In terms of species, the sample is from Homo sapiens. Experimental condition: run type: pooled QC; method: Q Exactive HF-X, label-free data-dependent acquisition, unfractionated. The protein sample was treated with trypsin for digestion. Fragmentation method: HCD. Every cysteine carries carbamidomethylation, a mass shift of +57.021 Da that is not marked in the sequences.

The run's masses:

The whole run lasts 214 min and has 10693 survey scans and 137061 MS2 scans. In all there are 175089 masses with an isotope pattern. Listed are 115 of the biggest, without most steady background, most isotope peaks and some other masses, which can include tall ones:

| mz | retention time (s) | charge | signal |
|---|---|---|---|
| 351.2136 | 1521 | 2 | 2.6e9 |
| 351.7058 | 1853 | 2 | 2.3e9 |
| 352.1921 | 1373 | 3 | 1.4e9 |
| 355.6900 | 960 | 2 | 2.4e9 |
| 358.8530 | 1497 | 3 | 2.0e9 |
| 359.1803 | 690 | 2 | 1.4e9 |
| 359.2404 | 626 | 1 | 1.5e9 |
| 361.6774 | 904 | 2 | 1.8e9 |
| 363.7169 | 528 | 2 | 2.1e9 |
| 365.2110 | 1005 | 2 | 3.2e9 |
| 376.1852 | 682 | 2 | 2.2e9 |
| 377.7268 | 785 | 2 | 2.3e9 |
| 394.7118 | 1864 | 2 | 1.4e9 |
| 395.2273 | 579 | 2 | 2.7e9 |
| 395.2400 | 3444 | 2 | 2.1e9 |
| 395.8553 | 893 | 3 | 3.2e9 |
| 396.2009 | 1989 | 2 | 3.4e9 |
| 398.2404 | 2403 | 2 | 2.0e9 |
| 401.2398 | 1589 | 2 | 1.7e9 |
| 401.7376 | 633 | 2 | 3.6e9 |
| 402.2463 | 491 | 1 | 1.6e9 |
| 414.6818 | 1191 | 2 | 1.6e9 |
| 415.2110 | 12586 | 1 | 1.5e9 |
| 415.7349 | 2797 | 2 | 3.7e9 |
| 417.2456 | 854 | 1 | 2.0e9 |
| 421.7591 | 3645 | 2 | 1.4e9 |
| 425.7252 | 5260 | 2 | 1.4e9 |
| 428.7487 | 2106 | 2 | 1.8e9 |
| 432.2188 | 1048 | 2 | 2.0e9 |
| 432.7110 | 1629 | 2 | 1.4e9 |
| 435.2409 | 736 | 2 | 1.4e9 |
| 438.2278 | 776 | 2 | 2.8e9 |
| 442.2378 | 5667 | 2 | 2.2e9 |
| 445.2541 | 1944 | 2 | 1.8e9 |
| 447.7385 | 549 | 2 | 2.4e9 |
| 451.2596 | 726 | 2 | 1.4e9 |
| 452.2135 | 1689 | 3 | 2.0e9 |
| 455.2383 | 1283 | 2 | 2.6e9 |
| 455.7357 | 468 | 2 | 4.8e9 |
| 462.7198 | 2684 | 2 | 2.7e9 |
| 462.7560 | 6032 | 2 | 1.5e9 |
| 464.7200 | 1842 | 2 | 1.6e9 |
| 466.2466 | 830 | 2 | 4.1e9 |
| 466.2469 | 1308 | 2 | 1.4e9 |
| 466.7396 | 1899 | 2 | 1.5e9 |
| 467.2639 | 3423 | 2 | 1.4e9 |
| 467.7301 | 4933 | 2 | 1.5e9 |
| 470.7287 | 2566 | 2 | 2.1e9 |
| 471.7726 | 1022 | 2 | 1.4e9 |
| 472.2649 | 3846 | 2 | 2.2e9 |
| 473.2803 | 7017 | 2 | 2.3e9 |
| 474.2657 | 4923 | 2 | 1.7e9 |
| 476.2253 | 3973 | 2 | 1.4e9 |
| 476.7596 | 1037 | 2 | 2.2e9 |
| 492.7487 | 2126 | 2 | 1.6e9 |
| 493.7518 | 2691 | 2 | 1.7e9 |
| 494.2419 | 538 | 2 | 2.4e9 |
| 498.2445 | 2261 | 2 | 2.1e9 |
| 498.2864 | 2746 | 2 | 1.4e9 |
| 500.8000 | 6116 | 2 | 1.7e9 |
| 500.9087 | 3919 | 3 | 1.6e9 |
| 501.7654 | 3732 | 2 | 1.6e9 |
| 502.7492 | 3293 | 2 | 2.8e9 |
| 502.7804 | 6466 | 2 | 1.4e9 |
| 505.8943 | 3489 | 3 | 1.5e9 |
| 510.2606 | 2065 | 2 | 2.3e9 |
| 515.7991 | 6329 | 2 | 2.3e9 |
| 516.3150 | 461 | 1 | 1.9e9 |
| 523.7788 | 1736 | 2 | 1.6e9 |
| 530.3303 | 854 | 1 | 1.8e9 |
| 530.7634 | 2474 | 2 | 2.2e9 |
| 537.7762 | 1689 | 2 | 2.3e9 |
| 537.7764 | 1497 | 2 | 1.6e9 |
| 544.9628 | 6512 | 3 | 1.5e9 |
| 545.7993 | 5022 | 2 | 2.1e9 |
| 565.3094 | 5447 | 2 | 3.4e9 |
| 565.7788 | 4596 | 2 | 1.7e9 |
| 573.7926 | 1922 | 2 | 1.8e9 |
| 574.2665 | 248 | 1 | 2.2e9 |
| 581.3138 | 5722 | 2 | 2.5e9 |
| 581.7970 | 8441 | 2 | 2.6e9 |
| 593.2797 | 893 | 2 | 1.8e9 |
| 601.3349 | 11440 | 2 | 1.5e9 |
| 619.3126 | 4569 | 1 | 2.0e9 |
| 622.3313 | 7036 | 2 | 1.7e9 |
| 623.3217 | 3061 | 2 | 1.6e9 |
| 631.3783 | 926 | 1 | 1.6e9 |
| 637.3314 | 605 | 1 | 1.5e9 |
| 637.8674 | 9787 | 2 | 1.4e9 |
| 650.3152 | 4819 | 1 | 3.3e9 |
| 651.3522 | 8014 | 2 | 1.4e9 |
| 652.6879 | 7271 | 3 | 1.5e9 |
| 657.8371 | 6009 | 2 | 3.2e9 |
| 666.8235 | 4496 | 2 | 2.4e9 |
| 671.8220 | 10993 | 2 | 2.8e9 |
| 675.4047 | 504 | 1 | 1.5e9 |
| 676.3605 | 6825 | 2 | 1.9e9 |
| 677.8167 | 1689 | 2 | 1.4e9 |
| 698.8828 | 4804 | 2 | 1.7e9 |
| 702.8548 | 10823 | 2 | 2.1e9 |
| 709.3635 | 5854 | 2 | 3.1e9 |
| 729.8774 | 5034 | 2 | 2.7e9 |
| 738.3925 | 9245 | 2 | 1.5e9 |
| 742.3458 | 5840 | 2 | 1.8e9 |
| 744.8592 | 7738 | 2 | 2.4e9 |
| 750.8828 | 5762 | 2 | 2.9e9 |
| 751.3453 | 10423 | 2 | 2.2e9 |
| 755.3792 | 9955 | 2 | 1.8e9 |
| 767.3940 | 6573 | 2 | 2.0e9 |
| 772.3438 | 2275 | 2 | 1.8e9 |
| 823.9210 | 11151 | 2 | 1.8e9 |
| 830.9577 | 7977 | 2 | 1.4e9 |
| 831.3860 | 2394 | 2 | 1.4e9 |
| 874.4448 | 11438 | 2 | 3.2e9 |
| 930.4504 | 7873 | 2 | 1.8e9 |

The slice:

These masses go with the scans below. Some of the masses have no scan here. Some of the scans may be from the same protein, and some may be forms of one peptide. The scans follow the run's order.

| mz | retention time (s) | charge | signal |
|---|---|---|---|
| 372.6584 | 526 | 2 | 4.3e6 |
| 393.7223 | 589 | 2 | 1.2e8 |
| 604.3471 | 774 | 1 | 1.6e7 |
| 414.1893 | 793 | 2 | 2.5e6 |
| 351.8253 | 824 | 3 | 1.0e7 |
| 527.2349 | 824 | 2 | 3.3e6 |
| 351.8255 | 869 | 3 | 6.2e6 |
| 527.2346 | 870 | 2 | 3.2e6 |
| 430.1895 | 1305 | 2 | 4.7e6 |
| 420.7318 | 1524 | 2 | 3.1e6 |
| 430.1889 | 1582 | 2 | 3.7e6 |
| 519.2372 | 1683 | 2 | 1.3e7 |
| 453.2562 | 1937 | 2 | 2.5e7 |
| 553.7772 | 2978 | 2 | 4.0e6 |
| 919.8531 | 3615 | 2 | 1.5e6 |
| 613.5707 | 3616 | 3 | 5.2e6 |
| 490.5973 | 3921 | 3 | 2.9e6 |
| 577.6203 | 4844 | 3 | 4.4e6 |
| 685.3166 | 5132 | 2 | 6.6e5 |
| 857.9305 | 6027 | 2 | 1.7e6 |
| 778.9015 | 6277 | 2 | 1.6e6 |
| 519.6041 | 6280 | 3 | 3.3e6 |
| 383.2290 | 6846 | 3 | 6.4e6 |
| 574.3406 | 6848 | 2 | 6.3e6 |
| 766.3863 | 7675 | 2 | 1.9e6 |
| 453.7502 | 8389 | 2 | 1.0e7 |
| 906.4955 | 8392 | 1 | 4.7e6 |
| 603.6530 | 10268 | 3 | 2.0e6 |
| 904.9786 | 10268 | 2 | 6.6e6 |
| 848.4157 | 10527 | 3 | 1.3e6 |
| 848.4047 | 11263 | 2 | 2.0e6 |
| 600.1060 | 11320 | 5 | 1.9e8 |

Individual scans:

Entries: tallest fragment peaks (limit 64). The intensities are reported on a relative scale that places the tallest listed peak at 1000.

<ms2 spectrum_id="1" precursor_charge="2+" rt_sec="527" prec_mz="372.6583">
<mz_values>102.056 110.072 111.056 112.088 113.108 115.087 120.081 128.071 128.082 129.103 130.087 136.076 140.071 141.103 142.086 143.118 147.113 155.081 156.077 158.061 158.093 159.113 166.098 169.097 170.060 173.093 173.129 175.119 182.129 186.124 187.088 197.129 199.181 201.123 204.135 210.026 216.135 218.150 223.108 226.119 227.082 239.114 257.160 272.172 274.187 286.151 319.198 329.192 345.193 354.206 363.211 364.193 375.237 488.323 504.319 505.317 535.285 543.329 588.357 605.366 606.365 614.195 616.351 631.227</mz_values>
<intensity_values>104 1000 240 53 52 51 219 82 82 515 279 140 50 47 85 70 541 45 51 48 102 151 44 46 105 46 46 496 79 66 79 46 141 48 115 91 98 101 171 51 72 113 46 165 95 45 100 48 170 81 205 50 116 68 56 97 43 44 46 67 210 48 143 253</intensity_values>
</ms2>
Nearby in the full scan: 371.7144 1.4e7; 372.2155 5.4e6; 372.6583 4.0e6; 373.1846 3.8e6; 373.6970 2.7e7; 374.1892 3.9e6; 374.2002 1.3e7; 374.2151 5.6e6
Proposed peptide: unassigned

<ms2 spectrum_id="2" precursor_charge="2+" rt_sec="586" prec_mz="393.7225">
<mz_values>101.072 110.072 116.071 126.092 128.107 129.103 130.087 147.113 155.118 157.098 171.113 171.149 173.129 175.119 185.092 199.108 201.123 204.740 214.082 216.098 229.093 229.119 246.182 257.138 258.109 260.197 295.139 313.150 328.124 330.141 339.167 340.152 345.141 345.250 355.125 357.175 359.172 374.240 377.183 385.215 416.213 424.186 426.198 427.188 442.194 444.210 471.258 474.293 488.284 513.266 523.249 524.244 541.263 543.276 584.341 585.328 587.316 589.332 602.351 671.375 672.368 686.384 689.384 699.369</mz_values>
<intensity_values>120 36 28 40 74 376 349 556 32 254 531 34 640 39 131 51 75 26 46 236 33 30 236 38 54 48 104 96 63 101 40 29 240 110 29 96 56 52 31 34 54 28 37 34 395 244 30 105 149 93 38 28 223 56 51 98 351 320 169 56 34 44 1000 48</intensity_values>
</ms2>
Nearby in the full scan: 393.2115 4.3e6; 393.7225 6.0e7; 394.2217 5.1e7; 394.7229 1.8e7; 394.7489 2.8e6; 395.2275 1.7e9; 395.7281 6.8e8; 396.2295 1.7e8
Proposed peptide: PSQEVVK (0.99)
Interpreted peaks: 689.384 (y6), 147.113 (y1), 442.194 (b4), 129.103 (y1-H2O), 130.087 (y1-NH3), 157.098 (a2), 444.210 (internal SQEV), 345.141 (internal SQE), 216.098 (internal SQ), 246.182 (y2), 541.263 (b5), 602.351 (y5), 185.092 (b2), 101.072 (immonium Q), 345.250 (y3), 474.293 (y4), 295.139 (b3-H2O), 585.328 (y5-NH3), 357.175 (internal QEV), 313.150 (b3), 513.266 (a5), 201.123 (internal EV-CO), 671.375 (y6-H2O), 258.109 (internal QE), 584.341 (y5-H2O), 339.167 (internal QEV-H2O), 523.249 (b5-H2O), 229.119 (internal EV), 424.186 (b4-H2O)

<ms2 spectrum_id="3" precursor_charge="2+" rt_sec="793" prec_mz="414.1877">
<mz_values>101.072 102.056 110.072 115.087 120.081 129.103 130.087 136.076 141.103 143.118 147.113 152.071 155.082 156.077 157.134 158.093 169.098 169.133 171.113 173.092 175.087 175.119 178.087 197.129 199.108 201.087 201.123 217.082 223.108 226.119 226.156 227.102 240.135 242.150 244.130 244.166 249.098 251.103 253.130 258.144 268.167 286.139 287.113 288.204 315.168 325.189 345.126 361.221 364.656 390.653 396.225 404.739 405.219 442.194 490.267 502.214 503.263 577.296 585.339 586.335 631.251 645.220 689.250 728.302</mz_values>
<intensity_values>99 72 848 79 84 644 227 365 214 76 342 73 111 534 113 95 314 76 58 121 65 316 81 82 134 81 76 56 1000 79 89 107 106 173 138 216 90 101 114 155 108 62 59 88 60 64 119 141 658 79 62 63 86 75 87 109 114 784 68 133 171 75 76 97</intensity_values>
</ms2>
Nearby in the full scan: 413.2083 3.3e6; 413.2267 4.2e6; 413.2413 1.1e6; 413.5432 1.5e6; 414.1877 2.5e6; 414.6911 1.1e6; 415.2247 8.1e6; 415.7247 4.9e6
Proposed peptide: VPENTMH (0.90)
Interpreted peaks: 110.072 (immonium H), 364.656 (y6^2+), 156.077 (y1), 631.251 (y5), 502.214 (y4), 728.302 (y6), 197.129 (b2), 169.133 (a2), 442.194 (internal PENT), 102.056 (immonium E), 287.113 (y2)

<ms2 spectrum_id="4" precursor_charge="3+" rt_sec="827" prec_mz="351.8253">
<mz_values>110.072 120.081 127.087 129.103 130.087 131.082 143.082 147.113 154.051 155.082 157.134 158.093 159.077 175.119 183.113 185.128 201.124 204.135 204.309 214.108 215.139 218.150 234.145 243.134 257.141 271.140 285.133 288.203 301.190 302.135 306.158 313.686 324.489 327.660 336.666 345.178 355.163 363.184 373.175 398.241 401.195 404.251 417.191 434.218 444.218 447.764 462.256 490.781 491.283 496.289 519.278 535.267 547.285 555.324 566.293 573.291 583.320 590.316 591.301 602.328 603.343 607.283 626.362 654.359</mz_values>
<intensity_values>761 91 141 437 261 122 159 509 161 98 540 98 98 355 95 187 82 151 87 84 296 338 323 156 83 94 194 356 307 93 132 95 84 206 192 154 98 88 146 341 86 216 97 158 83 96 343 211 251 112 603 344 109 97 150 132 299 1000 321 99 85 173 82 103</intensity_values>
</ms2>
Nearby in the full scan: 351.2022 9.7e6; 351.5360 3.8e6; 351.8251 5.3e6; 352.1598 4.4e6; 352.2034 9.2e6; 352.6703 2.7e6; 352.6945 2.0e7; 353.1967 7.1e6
Proposed peptide: SM[+15.9949]FHTQMR (0.99)
Interpreted peaks: 110.072 (immonium H), 175.119 (y1), 535.267 (y4), 327.660 (y5-H2O^2+), 336.666 (y5^2+), 434.218 (y3), 306.158 (y2), 158.093 (y1-NH3), 417.191 (y3-NH3), 120.081 (immonium F), 401.195 (y6-H2O^2+)
Another precursor seems to contribute: ASERPLPPGK, charge 3, m/z 351.20; its peaks: 147.113 (y1), 159.077 (b2), 204.135 (y2), 301.190 (y3), 398.241 (y4), 444.218 (b4), 654.359 (b6)

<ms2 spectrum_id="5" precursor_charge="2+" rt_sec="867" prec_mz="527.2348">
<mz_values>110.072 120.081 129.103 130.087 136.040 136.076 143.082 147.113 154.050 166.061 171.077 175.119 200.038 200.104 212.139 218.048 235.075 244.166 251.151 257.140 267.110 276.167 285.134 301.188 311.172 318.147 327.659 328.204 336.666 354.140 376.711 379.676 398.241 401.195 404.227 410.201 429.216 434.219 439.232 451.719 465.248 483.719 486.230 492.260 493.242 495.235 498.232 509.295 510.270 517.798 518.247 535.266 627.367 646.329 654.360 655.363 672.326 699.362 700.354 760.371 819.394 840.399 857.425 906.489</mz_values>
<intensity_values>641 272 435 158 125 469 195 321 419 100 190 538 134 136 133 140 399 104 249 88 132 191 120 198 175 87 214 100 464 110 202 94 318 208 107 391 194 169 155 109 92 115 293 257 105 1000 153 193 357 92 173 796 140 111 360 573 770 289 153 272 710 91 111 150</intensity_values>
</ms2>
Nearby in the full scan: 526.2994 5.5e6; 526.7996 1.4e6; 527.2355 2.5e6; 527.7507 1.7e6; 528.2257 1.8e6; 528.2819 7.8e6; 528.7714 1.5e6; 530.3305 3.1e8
Same neutral mass as scan 4, at another charge. The peaks in common include that scan's y1, y3, y4 and y5^2+.
Proposed peptide: SM[+15.9949]FHTQMR (0.99)
Interpreted peaks: 495.235 (parent-CH4SO^2+), 535.266 (y4), 672.326 (y5), 819.394 (y6), 110.072 (immonium H), 175.119 (y1), 336.666 (y5^2+), 235.075 (b2), 410.201 (y6^2+), 120.081 (immonium F), 327.659 (y5-H2O^2+), 401.195 (y6-H2O^2+), 171.077 (b2-CH4SO), 434.219 (y3), 483.719 (y7^2+), 451.719 (y7-CH4SO^2+), 318.147 (b3-CH4SO)

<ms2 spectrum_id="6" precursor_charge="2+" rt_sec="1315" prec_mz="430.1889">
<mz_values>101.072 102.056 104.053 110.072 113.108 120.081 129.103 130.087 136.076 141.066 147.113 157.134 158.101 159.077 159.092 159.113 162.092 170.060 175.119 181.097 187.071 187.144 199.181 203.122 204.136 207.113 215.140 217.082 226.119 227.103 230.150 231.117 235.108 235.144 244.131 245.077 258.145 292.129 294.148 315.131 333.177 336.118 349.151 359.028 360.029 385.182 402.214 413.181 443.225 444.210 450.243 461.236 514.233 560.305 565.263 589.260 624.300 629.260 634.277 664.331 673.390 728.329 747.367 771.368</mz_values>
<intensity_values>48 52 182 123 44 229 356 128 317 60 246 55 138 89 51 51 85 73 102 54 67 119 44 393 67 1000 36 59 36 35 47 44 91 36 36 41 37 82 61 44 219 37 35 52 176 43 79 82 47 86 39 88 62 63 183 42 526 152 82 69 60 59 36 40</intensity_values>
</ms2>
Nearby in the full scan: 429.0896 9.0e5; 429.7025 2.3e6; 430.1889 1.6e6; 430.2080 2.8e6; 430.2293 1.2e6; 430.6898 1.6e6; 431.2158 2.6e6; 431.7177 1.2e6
Proposed peptide: MVDGYM[+15.9949]K (0.98)
Interpreted peaks: 203.122 (a2), 129.103 (y1-H2O), 136.076 (immonium Y), 147.113 (y1), 565.263 (y5-CH4SO), 104.053 (immonium M), 629.260 (y5), 130.087 (y1-NH3), 664.331 (y6-CH4SO), 514.233 (y4), 294.148 (y2), 728.329 (y6), 230.150 (y2-CH4SO), 231.117 (b2), 315.131 (y5^2+), 336.118 (internal DGY)

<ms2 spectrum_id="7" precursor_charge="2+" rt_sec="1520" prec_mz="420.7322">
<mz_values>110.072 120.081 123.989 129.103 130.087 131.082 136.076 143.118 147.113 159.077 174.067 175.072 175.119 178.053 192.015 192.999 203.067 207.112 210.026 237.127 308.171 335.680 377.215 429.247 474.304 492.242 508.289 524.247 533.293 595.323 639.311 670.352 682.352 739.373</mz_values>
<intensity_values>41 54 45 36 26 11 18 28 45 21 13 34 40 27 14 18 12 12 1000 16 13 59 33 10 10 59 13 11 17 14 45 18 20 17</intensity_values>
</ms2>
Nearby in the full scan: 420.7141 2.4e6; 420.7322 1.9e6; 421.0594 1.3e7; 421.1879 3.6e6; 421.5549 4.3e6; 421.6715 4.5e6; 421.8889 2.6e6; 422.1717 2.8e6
Proposed peptide: AVHASLDK (0.60) or other (0.40)
Interpreted peaks: 335.680 (y6^2+), 147.113 (y1), 110.072 (immonium H), 129.103 (y1-H2O), 143.118 (a2), 130.087 (y1-NH3), 670.352 (y6), 533.293 (y5), 308.171 (b3)

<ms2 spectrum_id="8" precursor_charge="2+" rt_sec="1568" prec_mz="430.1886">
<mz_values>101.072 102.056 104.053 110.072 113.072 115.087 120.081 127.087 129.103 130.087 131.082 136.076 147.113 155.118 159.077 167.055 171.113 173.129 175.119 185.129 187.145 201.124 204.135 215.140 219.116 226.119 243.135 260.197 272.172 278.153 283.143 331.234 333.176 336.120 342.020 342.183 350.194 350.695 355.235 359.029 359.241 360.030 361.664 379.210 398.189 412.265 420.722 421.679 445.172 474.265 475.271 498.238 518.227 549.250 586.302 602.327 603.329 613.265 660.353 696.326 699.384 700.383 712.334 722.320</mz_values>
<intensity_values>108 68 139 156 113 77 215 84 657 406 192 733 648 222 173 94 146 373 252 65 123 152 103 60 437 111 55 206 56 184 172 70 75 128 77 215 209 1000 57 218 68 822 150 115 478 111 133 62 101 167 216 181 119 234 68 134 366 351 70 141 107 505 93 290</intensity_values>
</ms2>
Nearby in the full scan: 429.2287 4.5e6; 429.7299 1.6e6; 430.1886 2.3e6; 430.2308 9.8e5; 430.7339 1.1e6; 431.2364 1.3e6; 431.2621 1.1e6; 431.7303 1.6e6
Proposed peptide: M[+15.9949]VDGYMK (0.99)
Interpreted peaks: 136.076 (immonium Y), 129.103 (y1-H2O), 147.113 (y1), 398.189 (parent-CH4SO^2+), 219.116 (a2), 130.087 (y1-NH3), 613.265 (y5), 278.153 (y2), 498.238 (y4), 104.053 (immonium M), 336.120 (internal DGY), 518.227 (b5-CH4SO), 712.334 (y6), 421.679 (parent-NH3^2+)

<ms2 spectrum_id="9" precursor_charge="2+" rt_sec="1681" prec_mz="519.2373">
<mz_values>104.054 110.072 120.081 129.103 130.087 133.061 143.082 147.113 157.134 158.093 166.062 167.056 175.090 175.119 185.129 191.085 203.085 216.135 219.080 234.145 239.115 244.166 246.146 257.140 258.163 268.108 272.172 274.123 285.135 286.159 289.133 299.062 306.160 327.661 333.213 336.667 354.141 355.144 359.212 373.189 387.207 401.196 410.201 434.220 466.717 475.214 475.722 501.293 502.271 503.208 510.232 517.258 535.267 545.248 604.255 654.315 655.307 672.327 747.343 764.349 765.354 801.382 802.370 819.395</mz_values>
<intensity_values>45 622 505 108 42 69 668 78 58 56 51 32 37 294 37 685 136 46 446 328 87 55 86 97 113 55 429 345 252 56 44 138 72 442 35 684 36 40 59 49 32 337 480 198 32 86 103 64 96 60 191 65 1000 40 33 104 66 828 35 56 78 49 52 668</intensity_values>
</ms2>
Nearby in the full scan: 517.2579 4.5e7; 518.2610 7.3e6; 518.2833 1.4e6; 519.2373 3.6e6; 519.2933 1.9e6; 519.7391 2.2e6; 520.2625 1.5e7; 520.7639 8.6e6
Against scan 4, the neutral mass is about 15.99 Da lighter. The peaks in common include scan 4's y1, y2, y3, y4 and y5^2+.
Proposed peptide: SMFHTQMR (0.99)
Interpreted peaks: 535.267 (y4), 672.327 (y5), 191.085 (a2), 336.667 (y5^2+), 819.395 (y6), 110.072 (immonium H), 120.081 (immonium F), 410.201 (y6^2+), 219.080 (b2), 327.661 (y5-H2O^2+), 401.196 (y6-H2O^2+), 175.119 (y1), 285.135 (internal FH), 434.220 (y3), 510.232 (parent-H2O^2+), 654.315 (y5-H2O), 475.722 (y7^2+), 257.140 (internal FH-CO), 239.115 (internal HT), 475.214 (a4), 306.160 (y2), 517.258 (y4-H2O), 503.208 (b4), 158.093 (y1-NH3), 802.370 (y6-NH3), 801.382 (y6-H2O), 104.054 (immonium M), 289.133 (y2-NH3), 604.255 (b5), 466.717 (y7-H2O^2+)

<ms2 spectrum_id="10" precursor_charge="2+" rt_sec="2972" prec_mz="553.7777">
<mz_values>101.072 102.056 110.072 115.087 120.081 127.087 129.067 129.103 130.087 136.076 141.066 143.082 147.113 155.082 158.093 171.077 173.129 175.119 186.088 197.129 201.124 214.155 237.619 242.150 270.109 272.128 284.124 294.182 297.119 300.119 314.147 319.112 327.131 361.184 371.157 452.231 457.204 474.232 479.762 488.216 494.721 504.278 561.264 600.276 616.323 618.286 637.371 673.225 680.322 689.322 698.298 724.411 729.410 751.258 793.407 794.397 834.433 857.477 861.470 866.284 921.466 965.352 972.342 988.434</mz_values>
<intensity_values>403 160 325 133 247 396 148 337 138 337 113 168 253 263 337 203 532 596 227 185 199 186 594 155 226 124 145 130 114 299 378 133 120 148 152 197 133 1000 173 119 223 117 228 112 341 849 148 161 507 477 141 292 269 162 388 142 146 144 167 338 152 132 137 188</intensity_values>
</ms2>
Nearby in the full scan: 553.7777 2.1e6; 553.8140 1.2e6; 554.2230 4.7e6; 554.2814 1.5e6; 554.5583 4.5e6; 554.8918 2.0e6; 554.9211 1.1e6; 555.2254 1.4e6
Proposed peptide: NAQLGM[+15.9949]AVMR (0.50) or NAQLGMAVM[+15.9949]R (0.20) or other (0.30)
Same sequence; the site is what is uncertain.
Interpreted peaks, assuming the first: 175.119 (y1), 680.322 (y6), 101.072 (immonium Q), 793.407 (y7), 314.147 (b3), 616.323 (y6-CH4SO), 158.093 (a2), 729.410 (y7-CH4SO), 186.088 (b2), 921.466 (y8), 297.119 (b3-NH3)

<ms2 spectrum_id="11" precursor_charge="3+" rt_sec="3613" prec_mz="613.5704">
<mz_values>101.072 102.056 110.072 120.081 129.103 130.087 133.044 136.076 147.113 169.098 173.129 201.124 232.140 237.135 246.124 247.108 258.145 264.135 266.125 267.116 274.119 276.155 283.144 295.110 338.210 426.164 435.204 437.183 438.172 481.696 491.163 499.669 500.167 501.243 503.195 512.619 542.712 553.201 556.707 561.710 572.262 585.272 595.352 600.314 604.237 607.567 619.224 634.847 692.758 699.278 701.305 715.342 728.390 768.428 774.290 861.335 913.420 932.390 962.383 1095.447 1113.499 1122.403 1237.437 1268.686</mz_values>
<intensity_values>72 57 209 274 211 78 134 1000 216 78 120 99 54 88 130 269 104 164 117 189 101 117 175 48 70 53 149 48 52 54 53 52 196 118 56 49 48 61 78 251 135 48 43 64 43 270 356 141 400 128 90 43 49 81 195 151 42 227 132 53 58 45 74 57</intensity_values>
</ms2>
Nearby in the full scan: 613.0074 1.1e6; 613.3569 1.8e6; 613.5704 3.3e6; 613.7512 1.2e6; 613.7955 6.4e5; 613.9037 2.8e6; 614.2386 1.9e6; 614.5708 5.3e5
Proposed peptide: QYYFDCTCEHCQK (0.99)
Interpreted peaks: 136.076 (immonium Y), 692.758 (y10^2+), 619.224 (y9^2+), 120.081 (immonium F), 607.567 (parent-H2O^3+), 561.710 (y8^2+), 147.113 (y1), 129.103 (y1-H2O), 110.072 (immonium H), 774.290 (y11^2+), 264.135 (a2), 861.335 (y6), 435.204 (y3), 572.262 (y4), 133.044 (immonium C(cam)), 962.383 (y7), 699.278 (b5-H2O), 258.145 (y2-NH3), 274.119 (b2-H2O), 701.305 (y5), 130.087 (y1-NH3), 1237.437 (y9), 101.072 (a1), 553.201 (y8-NH3^2+), 102.056 (immonium E), 481.696 (y7^2+), 426.164 (internal YFD), 437.183 (b3-H2O)

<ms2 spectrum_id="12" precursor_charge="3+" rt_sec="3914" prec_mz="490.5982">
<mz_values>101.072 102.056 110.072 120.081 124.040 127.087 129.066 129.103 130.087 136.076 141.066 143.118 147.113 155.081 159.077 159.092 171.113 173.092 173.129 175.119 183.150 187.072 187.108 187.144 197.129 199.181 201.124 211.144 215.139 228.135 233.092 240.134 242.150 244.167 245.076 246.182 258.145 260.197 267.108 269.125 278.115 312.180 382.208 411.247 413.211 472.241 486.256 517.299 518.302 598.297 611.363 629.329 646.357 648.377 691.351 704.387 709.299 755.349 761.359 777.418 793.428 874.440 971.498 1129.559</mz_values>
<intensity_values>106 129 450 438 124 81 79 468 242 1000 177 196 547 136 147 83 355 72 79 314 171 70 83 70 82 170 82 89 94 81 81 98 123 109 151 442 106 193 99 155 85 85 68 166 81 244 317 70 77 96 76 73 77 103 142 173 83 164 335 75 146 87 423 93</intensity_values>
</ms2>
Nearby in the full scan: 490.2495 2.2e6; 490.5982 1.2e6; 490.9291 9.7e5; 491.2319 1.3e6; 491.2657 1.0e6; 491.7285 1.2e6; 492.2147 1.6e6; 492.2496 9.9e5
Proposed peptide: IGAVSAPIYNAHEK (0.99)
Interpreted peaks: 136.076 (immonium Y), 147.113 (y1), 129.103 (y1-H2O), 110.072 (immonium H), 971.498 (y8), 171.113 (b2), 761.359 (y6), 486.256 (y8^2+), 130.087 (y1-NH3), 143.118 (a2), 141.066 (internal SA-H2O), 183.150 (internal PI-CO), 159.077 (internal SA), 102.056 (immonium E), 242.150 (b3), 101.072 (internal GA-CO), 258.145 (y2-H2O), 267.108 (internal HE), 598.297 (y5), 1129.559 (y10), 211.144 (internal PI), 874.440 (y7), 278.115 (internal YN), 187.108 (internal VS), 413.211 (y3), 228.135 (internal GAV), 129.066 (internal GA)

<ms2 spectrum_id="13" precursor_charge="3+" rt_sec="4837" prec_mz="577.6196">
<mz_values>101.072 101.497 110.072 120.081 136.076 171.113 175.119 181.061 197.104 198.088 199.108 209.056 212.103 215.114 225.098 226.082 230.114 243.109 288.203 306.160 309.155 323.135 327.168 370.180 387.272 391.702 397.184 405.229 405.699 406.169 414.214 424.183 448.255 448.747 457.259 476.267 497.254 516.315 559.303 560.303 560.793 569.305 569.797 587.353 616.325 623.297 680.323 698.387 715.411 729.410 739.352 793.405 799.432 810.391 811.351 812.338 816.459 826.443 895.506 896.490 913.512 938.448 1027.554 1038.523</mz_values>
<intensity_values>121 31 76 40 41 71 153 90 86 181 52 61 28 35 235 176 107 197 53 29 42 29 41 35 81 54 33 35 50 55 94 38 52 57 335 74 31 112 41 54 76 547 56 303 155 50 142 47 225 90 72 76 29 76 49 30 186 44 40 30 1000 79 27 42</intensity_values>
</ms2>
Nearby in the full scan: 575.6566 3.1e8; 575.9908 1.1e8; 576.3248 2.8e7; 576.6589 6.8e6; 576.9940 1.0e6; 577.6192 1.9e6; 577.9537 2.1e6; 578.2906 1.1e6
Proposed peptide: LYHPNNAQLGM[+15.9949]AVMR (0.99)
Interpreted peaks: 616.325 (y6-CH4SO), 175.119 (y1), 680.323 (y6), 101.072 (immonium Q), 414.214 (b3), 729.410 (y7-CH4SO), 938.448 (b8), 110.072 (immonium H), 793.405 (y7), 810.391 (b7), 476.267 (y4), 739.352 (b6), 405.699 (b7^2+), 623.297 (y5), 136.076 (immonium Y), 559.303 (y5-CH4SO), 370.180 (b6^2+), 405.229 (y3), 397.184 (b7-NH3^2+), 306.160 (y2)

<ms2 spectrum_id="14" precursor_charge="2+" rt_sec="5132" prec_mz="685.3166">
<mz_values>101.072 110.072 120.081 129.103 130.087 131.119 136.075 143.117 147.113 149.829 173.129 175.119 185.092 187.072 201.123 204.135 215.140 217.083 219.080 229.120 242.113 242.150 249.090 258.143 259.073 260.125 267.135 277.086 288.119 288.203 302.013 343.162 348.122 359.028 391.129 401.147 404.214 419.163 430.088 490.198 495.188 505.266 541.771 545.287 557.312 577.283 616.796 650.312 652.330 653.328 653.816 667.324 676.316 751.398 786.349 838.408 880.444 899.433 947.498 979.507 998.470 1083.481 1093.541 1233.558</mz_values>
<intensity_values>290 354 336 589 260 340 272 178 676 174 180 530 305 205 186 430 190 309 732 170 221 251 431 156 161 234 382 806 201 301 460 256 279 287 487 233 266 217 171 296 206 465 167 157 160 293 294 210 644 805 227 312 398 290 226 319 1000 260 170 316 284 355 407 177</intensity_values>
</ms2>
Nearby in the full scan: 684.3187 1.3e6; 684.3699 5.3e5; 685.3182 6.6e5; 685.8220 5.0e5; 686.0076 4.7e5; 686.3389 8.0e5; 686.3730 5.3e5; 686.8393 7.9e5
Proposed peptide: M[+15.9949]ENVEVFTAEGK (0.99)
Interpreted peaks: 880.444 (y8), 277.086 (b2), 147.113 (y1), 652.330 (y6), 129.103 (y1-H2O), 391.129 (b3), 505.266 (y5), 249.090 (a2), 204.135 (y2), 676.316 (parent-H2O^2+), 120.081 (immonium F), 979.507 (y9), 490.198 (b4), 751.398 (y7), 404.214 (y4), 130.087 (y1-NH3), 343.162 (internal ENV), 259.073 (b2-H2O)

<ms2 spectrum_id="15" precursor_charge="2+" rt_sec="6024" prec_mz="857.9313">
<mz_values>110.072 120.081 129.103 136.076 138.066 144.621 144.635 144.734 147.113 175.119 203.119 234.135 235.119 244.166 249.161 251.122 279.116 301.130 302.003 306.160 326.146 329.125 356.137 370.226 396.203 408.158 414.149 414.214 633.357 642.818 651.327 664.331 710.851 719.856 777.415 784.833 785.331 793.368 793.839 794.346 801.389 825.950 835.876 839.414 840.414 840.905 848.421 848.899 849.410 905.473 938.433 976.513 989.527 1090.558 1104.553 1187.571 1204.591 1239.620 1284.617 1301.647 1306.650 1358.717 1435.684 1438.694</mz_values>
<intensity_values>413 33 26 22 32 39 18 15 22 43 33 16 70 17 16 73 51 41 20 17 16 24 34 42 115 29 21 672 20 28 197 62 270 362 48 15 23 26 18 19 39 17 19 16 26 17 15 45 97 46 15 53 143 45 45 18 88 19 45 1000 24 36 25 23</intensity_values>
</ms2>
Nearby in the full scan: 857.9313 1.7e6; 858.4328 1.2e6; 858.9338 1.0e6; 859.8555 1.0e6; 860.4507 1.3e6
Compared with scan 13, this peptide measures about 15.99 Da lighter. The peaks in common include that scan's b3, y1 and y2. Shifted by that mass: that scan's y6 to 664.331, y7 to 777.415.
Proposed peptide: LYHPNNAQLGMAVMR (0.99)
Interpreted peaks: 1301.647 (y12), 414.214 (b3), 110.072 (immonium H), 719.856 (y13^2+), 651.327 (y12^2+), 396.203 (b3-H2O), 849.410 (parent-NH3^2+), 1204.591 (y11), 235.119 (internal HP), 664.331 (y6), 976.513 (y9), 777.415 (y7), 905.473 (y8), 1090.558 (y10), 1284.617 (y12-NH3), 175.119 (y1), 301.130 (internal YH), 801.389 (y14^2+), 642.818 (y12-NH3^2+), 793.368 (b7-NH3), 1438.694 (y13), 136.076 (immonium Y), 1187.571 (y11-NH3), 306.160 (y2), 249.161 (a2), 326.146 (internal PNN)

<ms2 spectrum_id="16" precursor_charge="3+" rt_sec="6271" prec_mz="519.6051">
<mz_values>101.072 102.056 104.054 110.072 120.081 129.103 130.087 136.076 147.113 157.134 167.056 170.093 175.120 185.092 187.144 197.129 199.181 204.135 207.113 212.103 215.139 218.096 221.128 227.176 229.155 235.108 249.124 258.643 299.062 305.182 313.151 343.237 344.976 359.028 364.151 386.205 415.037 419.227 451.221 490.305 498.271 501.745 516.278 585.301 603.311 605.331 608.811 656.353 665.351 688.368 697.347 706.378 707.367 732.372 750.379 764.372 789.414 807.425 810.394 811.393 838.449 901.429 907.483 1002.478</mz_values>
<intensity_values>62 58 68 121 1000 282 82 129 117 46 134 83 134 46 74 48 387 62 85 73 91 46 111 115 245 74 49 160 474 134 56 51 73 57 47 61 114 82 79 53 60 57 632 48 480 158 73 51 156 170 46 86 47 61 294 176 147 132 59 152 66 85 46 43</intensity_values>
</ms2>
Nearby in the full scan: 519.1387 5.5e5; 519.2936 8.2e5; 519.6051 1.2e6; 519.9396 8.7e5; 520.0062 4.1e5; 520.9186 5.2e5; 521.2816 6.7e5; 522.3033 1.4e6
Proposed peptide: KLTFDTTFSPNTGK (0.99)
Interpreted peaks: 120.081 (immonium F), 516.278 (y5), 603.311 (y6), 750.379 (y7), 129.103 (y1-H2O), 688.368 (b6-H2O), 258.643 (y5^2+), 605.331 (b5), 789.414 (b7-H2O), 305.182 (y3), 807.425 (b7), 147.113 (y1), 221.128 (internal TF-CO), 215.139 (internal LT), 706.378 (b6), 207.113 (internal FS-CO), 130.087 (y1-NH3), 419.227 (y4), 235.108 (internal FS), 187.144 (internal LT-CO), 212.103 (internal PN), 204.135 (y2), 732.372 (y7-H2O), 498.271 (y5-H2O), 313.151 (internal PNT), 490.305 (b4), 343.237 (b3), 249.124 (internal TF), 197.129 (internal LT-H2O), 585.301 (y6-H2O), 364.151 (internal TFD), 185.092 (internal SP)

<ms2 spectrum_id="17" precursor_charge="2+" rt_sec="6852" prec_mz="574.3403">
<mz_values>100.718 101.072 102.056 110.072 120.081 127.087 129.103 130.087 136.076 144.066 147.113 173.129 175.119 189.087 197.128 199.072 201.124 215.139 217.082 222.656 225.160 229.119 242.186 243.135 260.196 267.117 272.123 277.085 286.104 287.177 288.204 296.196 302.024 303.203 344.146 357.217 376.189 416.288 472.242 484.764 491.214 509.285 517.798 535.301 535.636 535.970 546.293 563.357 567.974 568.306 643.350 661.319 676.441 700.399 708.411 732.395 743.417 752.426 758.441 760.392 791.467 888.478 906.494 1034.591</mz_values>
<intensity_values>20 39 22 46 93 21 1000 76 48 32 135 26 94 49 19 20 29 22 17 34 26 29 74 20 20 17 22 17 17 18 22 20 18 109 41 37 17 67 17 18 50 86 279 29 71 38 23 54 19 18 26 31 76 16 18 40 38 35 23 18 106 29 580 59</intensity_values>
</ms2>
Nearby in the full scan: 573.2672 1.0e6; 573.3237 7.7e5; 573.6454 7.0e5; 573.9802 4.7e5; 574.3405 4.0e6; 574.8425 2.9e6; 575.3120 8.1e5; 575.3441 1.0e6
Proposed peptide: LKDDLFLGVK (0.99)
Interpreted peaks: 129.103 (y1-H2O), 906.494 (y8), 517.798 (y9^2+), 147.113 (y1), 303.203 (y3), 791.467 (y7), 120.081 (immonium F), 509.285 (y9-NH3^2+), 676.441 (y6), 130.087 (y1-NH3), 242.186 (b2), 416.288 (y4), 1034.591 (y9), 563.357 (y5), 491.214 (internal DDLF), 344.146 (internal DDL), 732.395 (b6), 357.217 (b3), 201.124 (internal DL-CO), 888.478 (y8-H2O), 229.119 (internal DL), 225.160 (b2-NH3), 376.189 (internal DLF), 472.242 (b4)

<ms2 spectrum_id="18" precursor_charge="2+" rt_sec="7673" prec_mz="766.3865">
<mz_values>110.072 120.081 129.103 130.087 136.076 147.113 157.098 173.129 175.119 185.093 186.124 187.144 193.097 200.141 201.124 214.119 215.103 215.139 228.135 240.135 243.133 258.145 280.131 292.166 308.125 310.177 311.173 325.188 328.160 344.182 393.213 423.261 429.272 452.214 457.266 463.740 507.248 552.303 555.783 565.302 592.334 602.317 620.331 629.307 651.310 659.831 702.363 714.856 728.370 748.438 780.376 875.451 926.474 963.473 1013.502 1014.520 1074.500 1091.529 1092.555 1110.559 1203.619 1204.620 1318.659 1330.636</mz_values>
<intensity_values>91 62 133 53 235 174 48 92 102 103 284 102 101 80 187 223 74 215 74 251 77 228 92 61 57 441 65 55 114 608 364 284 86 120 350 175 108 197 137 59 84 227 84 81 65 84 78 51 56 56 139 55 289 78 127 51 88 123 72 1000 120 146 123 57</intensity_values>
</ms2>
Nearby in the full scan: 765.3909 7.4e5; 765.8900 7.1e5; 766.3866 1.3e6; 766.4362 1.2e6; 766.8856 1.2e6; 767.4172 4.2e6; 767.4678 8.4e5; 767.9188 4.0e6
Proposed peptide: NVNIQNFHISW[+31.9898]K (0.90)
Interpreted peaks: 186.124 (a2), 214.119 (b2), 147.113 (y1), 1204.620 (y9), 129.103 (y1-H2O), 1091.529 (y8), 1318.659 (y10), 452.214 (y3), 328.160 (b3), 110.072 (immonium H), 1074.500 (y8-NH3), 659.831 (y10^2+), 702.363 (y5), 963.473 (y7), 651.310 (y10-NH3^2+), 120.081 (immonium F), 565.302 (y4), 130.087 (y1-NH3)

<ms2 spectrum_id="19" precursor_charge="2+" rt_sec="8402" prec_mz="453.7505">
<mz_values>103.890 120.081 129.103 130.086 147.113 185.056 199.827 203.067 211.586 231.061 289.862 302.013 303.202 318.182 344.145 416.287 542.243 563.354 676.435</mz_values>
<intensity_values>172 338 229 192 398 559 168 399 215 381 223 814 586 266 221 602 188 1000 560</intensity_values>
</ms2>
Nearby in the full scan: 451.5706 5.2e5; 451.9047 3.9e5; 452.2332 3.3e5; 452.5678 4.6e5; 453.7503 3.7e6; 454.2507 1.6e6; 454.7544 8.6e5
Against scan 17, this peptide measures about 241.18 Da lighter. Recurring here: scan 17's y1, y3, y4, y5 and y6. Shifted by that mass: scan 17's b4 to 231.061 (b2 here).
Proposed peptide: DDLFLGVK (0.99)
Interpreted peaks: 563.354 (y5), 416.287 (y4), 303.202 (y3), 676.435 (y6), 203.067 (a2), 147.113 (y1), 231.061 (b2), 120.081 (immonium F), 318.182 (internal FLG), 129.103 (y1-H2O), 344.145 (b3), 130.086 (y1-NH3)

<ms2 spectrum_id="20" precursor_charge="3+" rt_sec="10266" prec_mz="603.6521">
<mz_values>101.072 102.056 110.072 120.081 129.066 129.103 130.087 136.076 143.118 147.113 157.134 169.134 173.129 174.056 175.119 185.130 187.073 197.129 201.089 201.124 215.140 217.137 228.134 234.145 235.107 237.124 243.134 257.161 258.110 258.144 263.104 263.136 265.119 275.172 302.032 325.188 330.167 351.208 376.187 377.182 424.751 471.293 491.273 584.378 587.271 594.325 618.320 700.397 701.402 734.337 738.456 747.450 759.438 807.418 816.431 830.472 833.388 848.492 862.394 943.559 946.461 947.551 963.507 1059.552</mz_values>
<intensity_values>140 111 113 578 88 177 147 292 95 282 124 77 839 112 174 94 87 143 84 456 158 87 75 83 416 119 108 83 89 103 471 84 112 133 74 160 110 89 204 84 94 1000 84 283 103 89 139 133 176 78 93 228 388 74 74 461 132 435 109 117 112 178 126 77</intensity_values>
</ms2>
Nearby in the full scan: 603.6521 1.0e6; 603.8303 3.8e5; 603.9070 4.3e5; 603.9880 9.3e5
Proposed peptide: SLEAEGFQVTYLPVQK (0.99)
Interpreted peaks: 471.293 (y4), 173.129 (a2), 120.081 (immonium F), 830.472 (y7-H2O), 201.124 (b2), 848.492 (y7), 136.076 (immonium Y), 584.378 (y5), 147.113 (y1), 947.551 (y8), 129.103 (y1-H2O), 325.188 (internal PVQ), 215.140 (internal LE-CO), 130.087 (y1-NH3), 197.129 (internal PV), 101.072 (immonium Q), 275.172 (y2), 237.124 (internal TY-CO), 265.119 (internal TY), 102.056 (immonium E), 330.167 (b3), 862.394 (b8), 243.134 (internal LE), 258.144 (y2-NH3), 587.271 (b6), 424.751 (y7^2+), 258.110 (internal AEG), 187.073 (internal EG), 201.089 (internal EA), 257.161 (y2-H2O), 734.337 (b7), 169.134 (internal PV-CO), 228.134 (internal QV)

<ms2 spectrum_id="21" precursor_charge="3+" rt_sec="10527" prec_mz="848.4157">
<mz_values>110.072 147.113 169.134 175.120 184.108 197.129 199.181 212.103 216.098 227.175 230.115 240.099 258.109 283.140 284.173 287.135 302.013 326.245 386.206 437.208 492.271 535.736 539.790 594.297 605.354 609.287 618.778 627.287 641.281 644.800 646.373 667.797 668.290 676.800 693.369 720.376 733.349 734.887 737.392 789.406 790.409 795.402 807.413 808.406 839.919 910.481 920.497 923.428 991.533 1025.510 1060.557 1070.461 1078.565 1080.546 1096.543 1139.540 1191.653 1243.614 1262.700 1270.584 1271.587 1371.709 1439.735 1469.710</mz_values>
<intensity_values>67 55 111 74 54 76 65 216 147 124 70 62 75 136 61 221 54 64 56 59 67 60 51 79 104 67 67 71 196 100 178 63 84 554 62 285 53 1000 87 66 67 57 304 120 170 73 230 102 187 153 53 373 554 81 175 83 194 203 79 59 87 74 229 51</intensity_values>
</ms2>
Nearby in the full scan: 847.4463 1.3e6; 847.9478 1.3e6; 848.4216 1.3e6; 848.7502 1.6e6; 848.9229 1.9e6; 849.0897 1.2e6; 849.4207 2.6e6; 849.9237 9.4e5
Proposed peptide: TNAVAHVDDM[+15.9949]PNALSALSDLHAHK (0.99)
Interpreted peaks: 676.800 (b13^2+), 1078.565 (y10), 1070.461 (b10), 807.413 (y7), 720.376 (y6), 920.497 (y8), 287.135 (b3), 212.103 (internal PN), 641.281 (b12^2+), 1191.653 (y11), 991.533 (y9), 216.098 (b2), 283.140 (internal PNA), 808.406 (b8), 605.354 (y5), 923.428 (b9), 737.392 (y14^2+), 668.290 (b13-NH3^2+), 1262.700 (y12), 594.297 (b6), 790.409 (y7-H2O isotope), 110.072 (immonium H), 492.271 (y4), 789.406 (y7-H2O), 667.797 (b13-H2O^2+), 693.369 (b7), 284.173 (y2), 535.736 (b10^2+), 386.206 (b4), 147.113 (y1), 184.108 (internal PN-CO), 1060.557 (y10-H2O), 733.349 (b14^2+), 539.790 (y10^2+)

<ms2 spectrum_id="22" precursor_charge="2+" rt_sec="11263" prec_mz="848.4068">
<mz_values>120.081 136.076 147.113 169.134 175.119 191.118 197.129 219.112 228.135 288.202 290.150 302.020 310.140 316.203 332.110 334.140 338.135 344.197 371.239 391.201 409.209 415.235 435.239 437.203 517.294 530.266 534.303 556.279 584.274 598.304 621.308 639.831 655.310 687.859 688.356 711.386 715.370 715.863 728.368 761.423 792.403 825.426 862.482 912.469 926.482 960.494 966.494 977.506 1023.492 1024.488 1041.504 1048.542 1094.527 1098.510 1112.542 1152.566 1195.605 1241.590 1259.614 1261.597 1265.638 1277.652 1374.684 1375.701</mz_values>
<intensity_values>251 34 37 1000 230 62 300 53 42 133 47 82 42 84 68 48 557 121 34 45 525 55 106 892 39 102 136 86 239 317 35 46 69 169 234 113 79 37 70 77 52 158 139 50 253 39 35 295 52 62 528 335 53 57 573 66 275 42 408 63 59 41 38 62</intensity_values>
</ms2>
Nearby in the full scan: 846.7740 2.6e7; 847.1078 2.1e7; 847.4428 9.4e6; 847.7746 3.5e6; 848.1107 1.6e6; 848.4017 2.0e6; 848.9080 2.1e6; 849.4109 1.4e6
Proposed peptide: [-17.0265]-QEPVFADTNIYM[+15.9949]LR (0.99)
Interpreted peaks: 169.134 (internal PV-CO), 437.203 (b4), 1112.542 (y9), 338.135 (b3), 1041.504 (y8), 409.209 (a4), 1259.614 (y10), 1048.542 (y9-CH4SO), 598.304 (y4), 197.129 (internal PV), 977.506 (y8-CH4SO), 1195.605 (y10-CH4SO), 926.482 (y7), 120.081 (immonium F), 584.274 (b5), 175.119 (y1), 825.426 (y6), 862.482 (y7-CH4SO), 534.303 (y4-CH4SO), 288.202 (y2), 344.197 (internal PVF), 711.386 (y5), 435.239 (y3), 556.279 (a5), 728.368 (y12^2+), 655.310 (b6), 191.118 (internal FA-CO), 1024.488 (y8-NH3), 1098.510 (b10), 415.235 (internal PVFA), 1094.527 (y9-H2O), 219.112 (internal FA), 1023.492 (y8-H2O), 334.140 (internal FAD), 391.201 (internal NIY), 1241.590 (y10-H2O), 310.140 (a3), 228.135 (internal NI), 621.308 (y10-H2O^2+), 136.076 (immonium Y), 371.239 (y3-CH4SO)

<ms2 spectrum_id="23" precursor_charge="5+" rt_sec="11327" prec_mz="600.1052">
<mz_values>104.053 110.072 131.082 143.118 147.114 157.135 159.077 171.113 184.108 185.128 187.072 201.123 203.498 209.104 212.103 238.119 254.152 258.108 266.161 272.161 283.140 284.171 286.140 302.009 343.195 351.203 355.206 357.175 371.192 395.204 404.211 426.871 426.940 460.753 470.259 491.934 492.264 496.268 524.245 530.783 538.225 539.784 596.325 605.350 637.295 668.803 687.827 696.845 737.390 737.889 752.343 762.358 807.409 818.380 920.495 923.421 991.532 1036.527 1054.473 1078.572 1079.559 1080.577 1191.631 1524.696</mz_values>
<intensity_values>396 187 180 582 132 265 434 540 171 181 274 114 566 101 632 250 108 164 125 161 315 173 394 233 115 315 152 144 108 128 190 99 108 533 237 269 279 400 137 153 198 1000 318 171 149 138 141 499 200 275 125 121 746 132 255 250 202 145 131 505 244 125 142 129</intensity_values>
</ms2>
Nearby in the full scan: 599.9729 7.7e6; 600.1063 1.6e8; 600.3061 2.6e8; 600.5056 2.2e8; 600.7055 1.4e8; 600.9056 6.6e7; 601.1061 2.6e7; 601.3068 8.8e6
Compared with scan 21, this peptide measures about 453.26 Da heavier. Shared peaks include that scan's y5, y7, y8, y9, y10, y10^2+, y11 and y14^2+. Shifted by that mass, divided by the ion's charge: that scan's b10^2+ to 762.358 (b15^2+ here).
Proposed peptide: VADALTNAVAHVDDMPNALSALSDLHAHK (0.99)
Interpreted peaks: 539.784 (y10^2+), 807.409 (y7), 212.103 (internal PN), 143.118 (a2), 171.113 (b2), 460.753 (y8^2+), 1078.572 (y10), 696.845 (b14^2+), 159.077 (internal SA), 496.268 (y9^2+), 104.053 (immonium M), 286.140 (b3), 596.325 (y11^2+), 283.140 (internal PNA), 492.264 (y4), 737.889 (y14^2+ isotope), 187.072 (internal AD), 491.934 (y14^3+), 157.135 (internal AL-CO), 920.495 (y8), 470.259 (b5), 991.532 (y9), 737.390 (y14^2+), 404.211 (y7^2+), 110.072 (immonium H), 185.128 (internal AL), 131.082 (internal SA-CO), 284.171 (y2), 605.350 (y5), 184.108 (internal PN-CO), 258.108 (internal ADA), 272.161 (internal ALS), 530.783 (y10-H2O^2+), 355.206 (y3), 357.175 (b4), 1191.631 (y11), 687.827 (b14-H2O^2+), 147.114 (y1), 395.204 (y7-H2O^2+), 266.161 (y2-H2O), 762.358 (b15^2+), 343.195 (internal ALSA), 201.123 (internal LS), 254.152 (internal ALS-H2O), 371.192 (internal ADAL), 209.104 (internal AH)

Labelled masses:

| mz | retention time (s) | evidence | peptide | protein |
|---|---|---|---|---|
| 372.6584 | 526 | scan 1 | unassigned | - |
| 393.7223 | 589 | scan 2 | PSQEVVK | SMYD1 |
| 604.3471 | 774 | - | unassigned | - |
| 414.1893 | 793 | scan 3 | VPENTMH | ACTN1 |
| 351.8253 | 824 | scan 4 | SM[+15.9949]FHTQMR | SMYD1 |
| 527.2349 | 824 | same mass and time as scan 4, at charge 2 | SM[+15.9949]FHTQMR | SMYD1 |
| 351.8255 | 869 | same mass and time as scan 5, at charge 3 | SM[+15.9949]FHTQMR | SMYD1 |
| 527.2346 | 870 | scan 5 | SM[+15.9949]FHTQMR | SMYD1 |
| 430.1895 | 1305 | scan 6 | MVDGYM[+15.9949]K | SMYD1 |
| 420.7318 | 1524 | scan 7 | AVHASLDK (uncertain) | HBA1 (or a close relative), if the peptide is right |
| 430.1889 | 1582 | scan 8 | M[+15.9949]VDGYMK | SMYD1 |
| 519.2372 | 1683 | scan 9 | SMFHTQMR | SMYD1 |
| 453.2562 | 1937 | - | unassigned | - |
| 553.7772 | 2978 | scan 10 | NAQLGM[+15.9949]AVMR (uncertain) | SMYD1, if the peptide is right |
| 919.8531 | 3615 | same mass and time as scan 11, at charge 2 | QYYFDCTCEHCQK | SMYD1 |
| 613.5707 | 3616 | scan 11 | QYYFDCTCEHCQK | SMYD1 |
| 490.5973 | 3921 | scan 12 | IGAVSAPIYNAHEK | VWA8 |
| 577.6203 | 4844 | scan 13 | LYHPNNAQLGM[+15.9949]AVMR | SMYD1 |
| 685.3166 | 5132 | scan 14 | M[+15.9949]ENVEVFTAEGK | SMYD1 |
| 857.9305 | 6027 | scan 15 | LYHPNNAQLGMAVMR | SMYD1 |
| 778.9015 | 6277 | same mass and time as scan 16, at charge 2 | KLTFDTTFSPNTGK | VDAC2 |
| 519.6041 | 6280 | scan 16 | KLTFDTTFSPNTGK | VDAC2 |
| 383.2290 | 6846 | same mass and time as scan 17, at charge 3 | LKDDLFLGVK | SMYD1 |
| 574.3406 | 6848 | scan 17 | LKDDLFLGVK | SMYD1 |
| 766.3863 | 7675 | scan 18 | NVNIQNFHISW[+31.9898]K | ACTN1 |
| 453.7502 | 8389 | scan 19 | DDLFLGVK | SMYD1 |
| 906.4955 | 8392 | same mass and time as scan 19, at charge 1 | DDLFLGVK | SMYD1 |
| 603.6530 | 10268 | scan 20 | SLEAEGFQVTYLPVQK | NFS1 |
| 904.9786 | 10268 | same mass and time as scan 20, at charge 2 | SLEAEGFQVTYLPVQK | NFS1 |
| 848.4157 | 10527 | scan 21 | TNAVAHVDDM[+15.9949]PNALSALSDLHAHK | HBA1 (or a close relative) |
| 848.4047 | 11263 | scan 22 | [-17.0265]-QEPVFADTNIYM[+15.9949]LR | SMYD1 |
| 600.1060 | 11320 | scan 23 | VADALTNAVAHVDDMPNALSALSDLHAHK | HBA1 (or a close relative) |

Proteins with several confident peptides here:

- Scans 2, 4, 5, 6, 8, 9, 11, 13, 14, 15, 17, 19 and 22: 9 peptides of Histone-lysine N-methyltransferase SMYD1 (SMYD1, Q8NB12). These scans cover residues 6-17, 226-233, 269-281, 283-292, 297-303, 339-352 and 377-398 of its 490 residues. Scan 10 may belong here too.
- Scans 3 and 18: 2 peptides of Alpha-actinin-1 (ACTN1, P12814). These scans cover residues 163-174 and 301-307 of its 892 residues.
- Scans 21 and 23: 2 peptides of Hemoglobin subunit alpha (HBA1, P69905). These scans cover residues 63-91 of its 142 residues. Scan 7 may belong here too.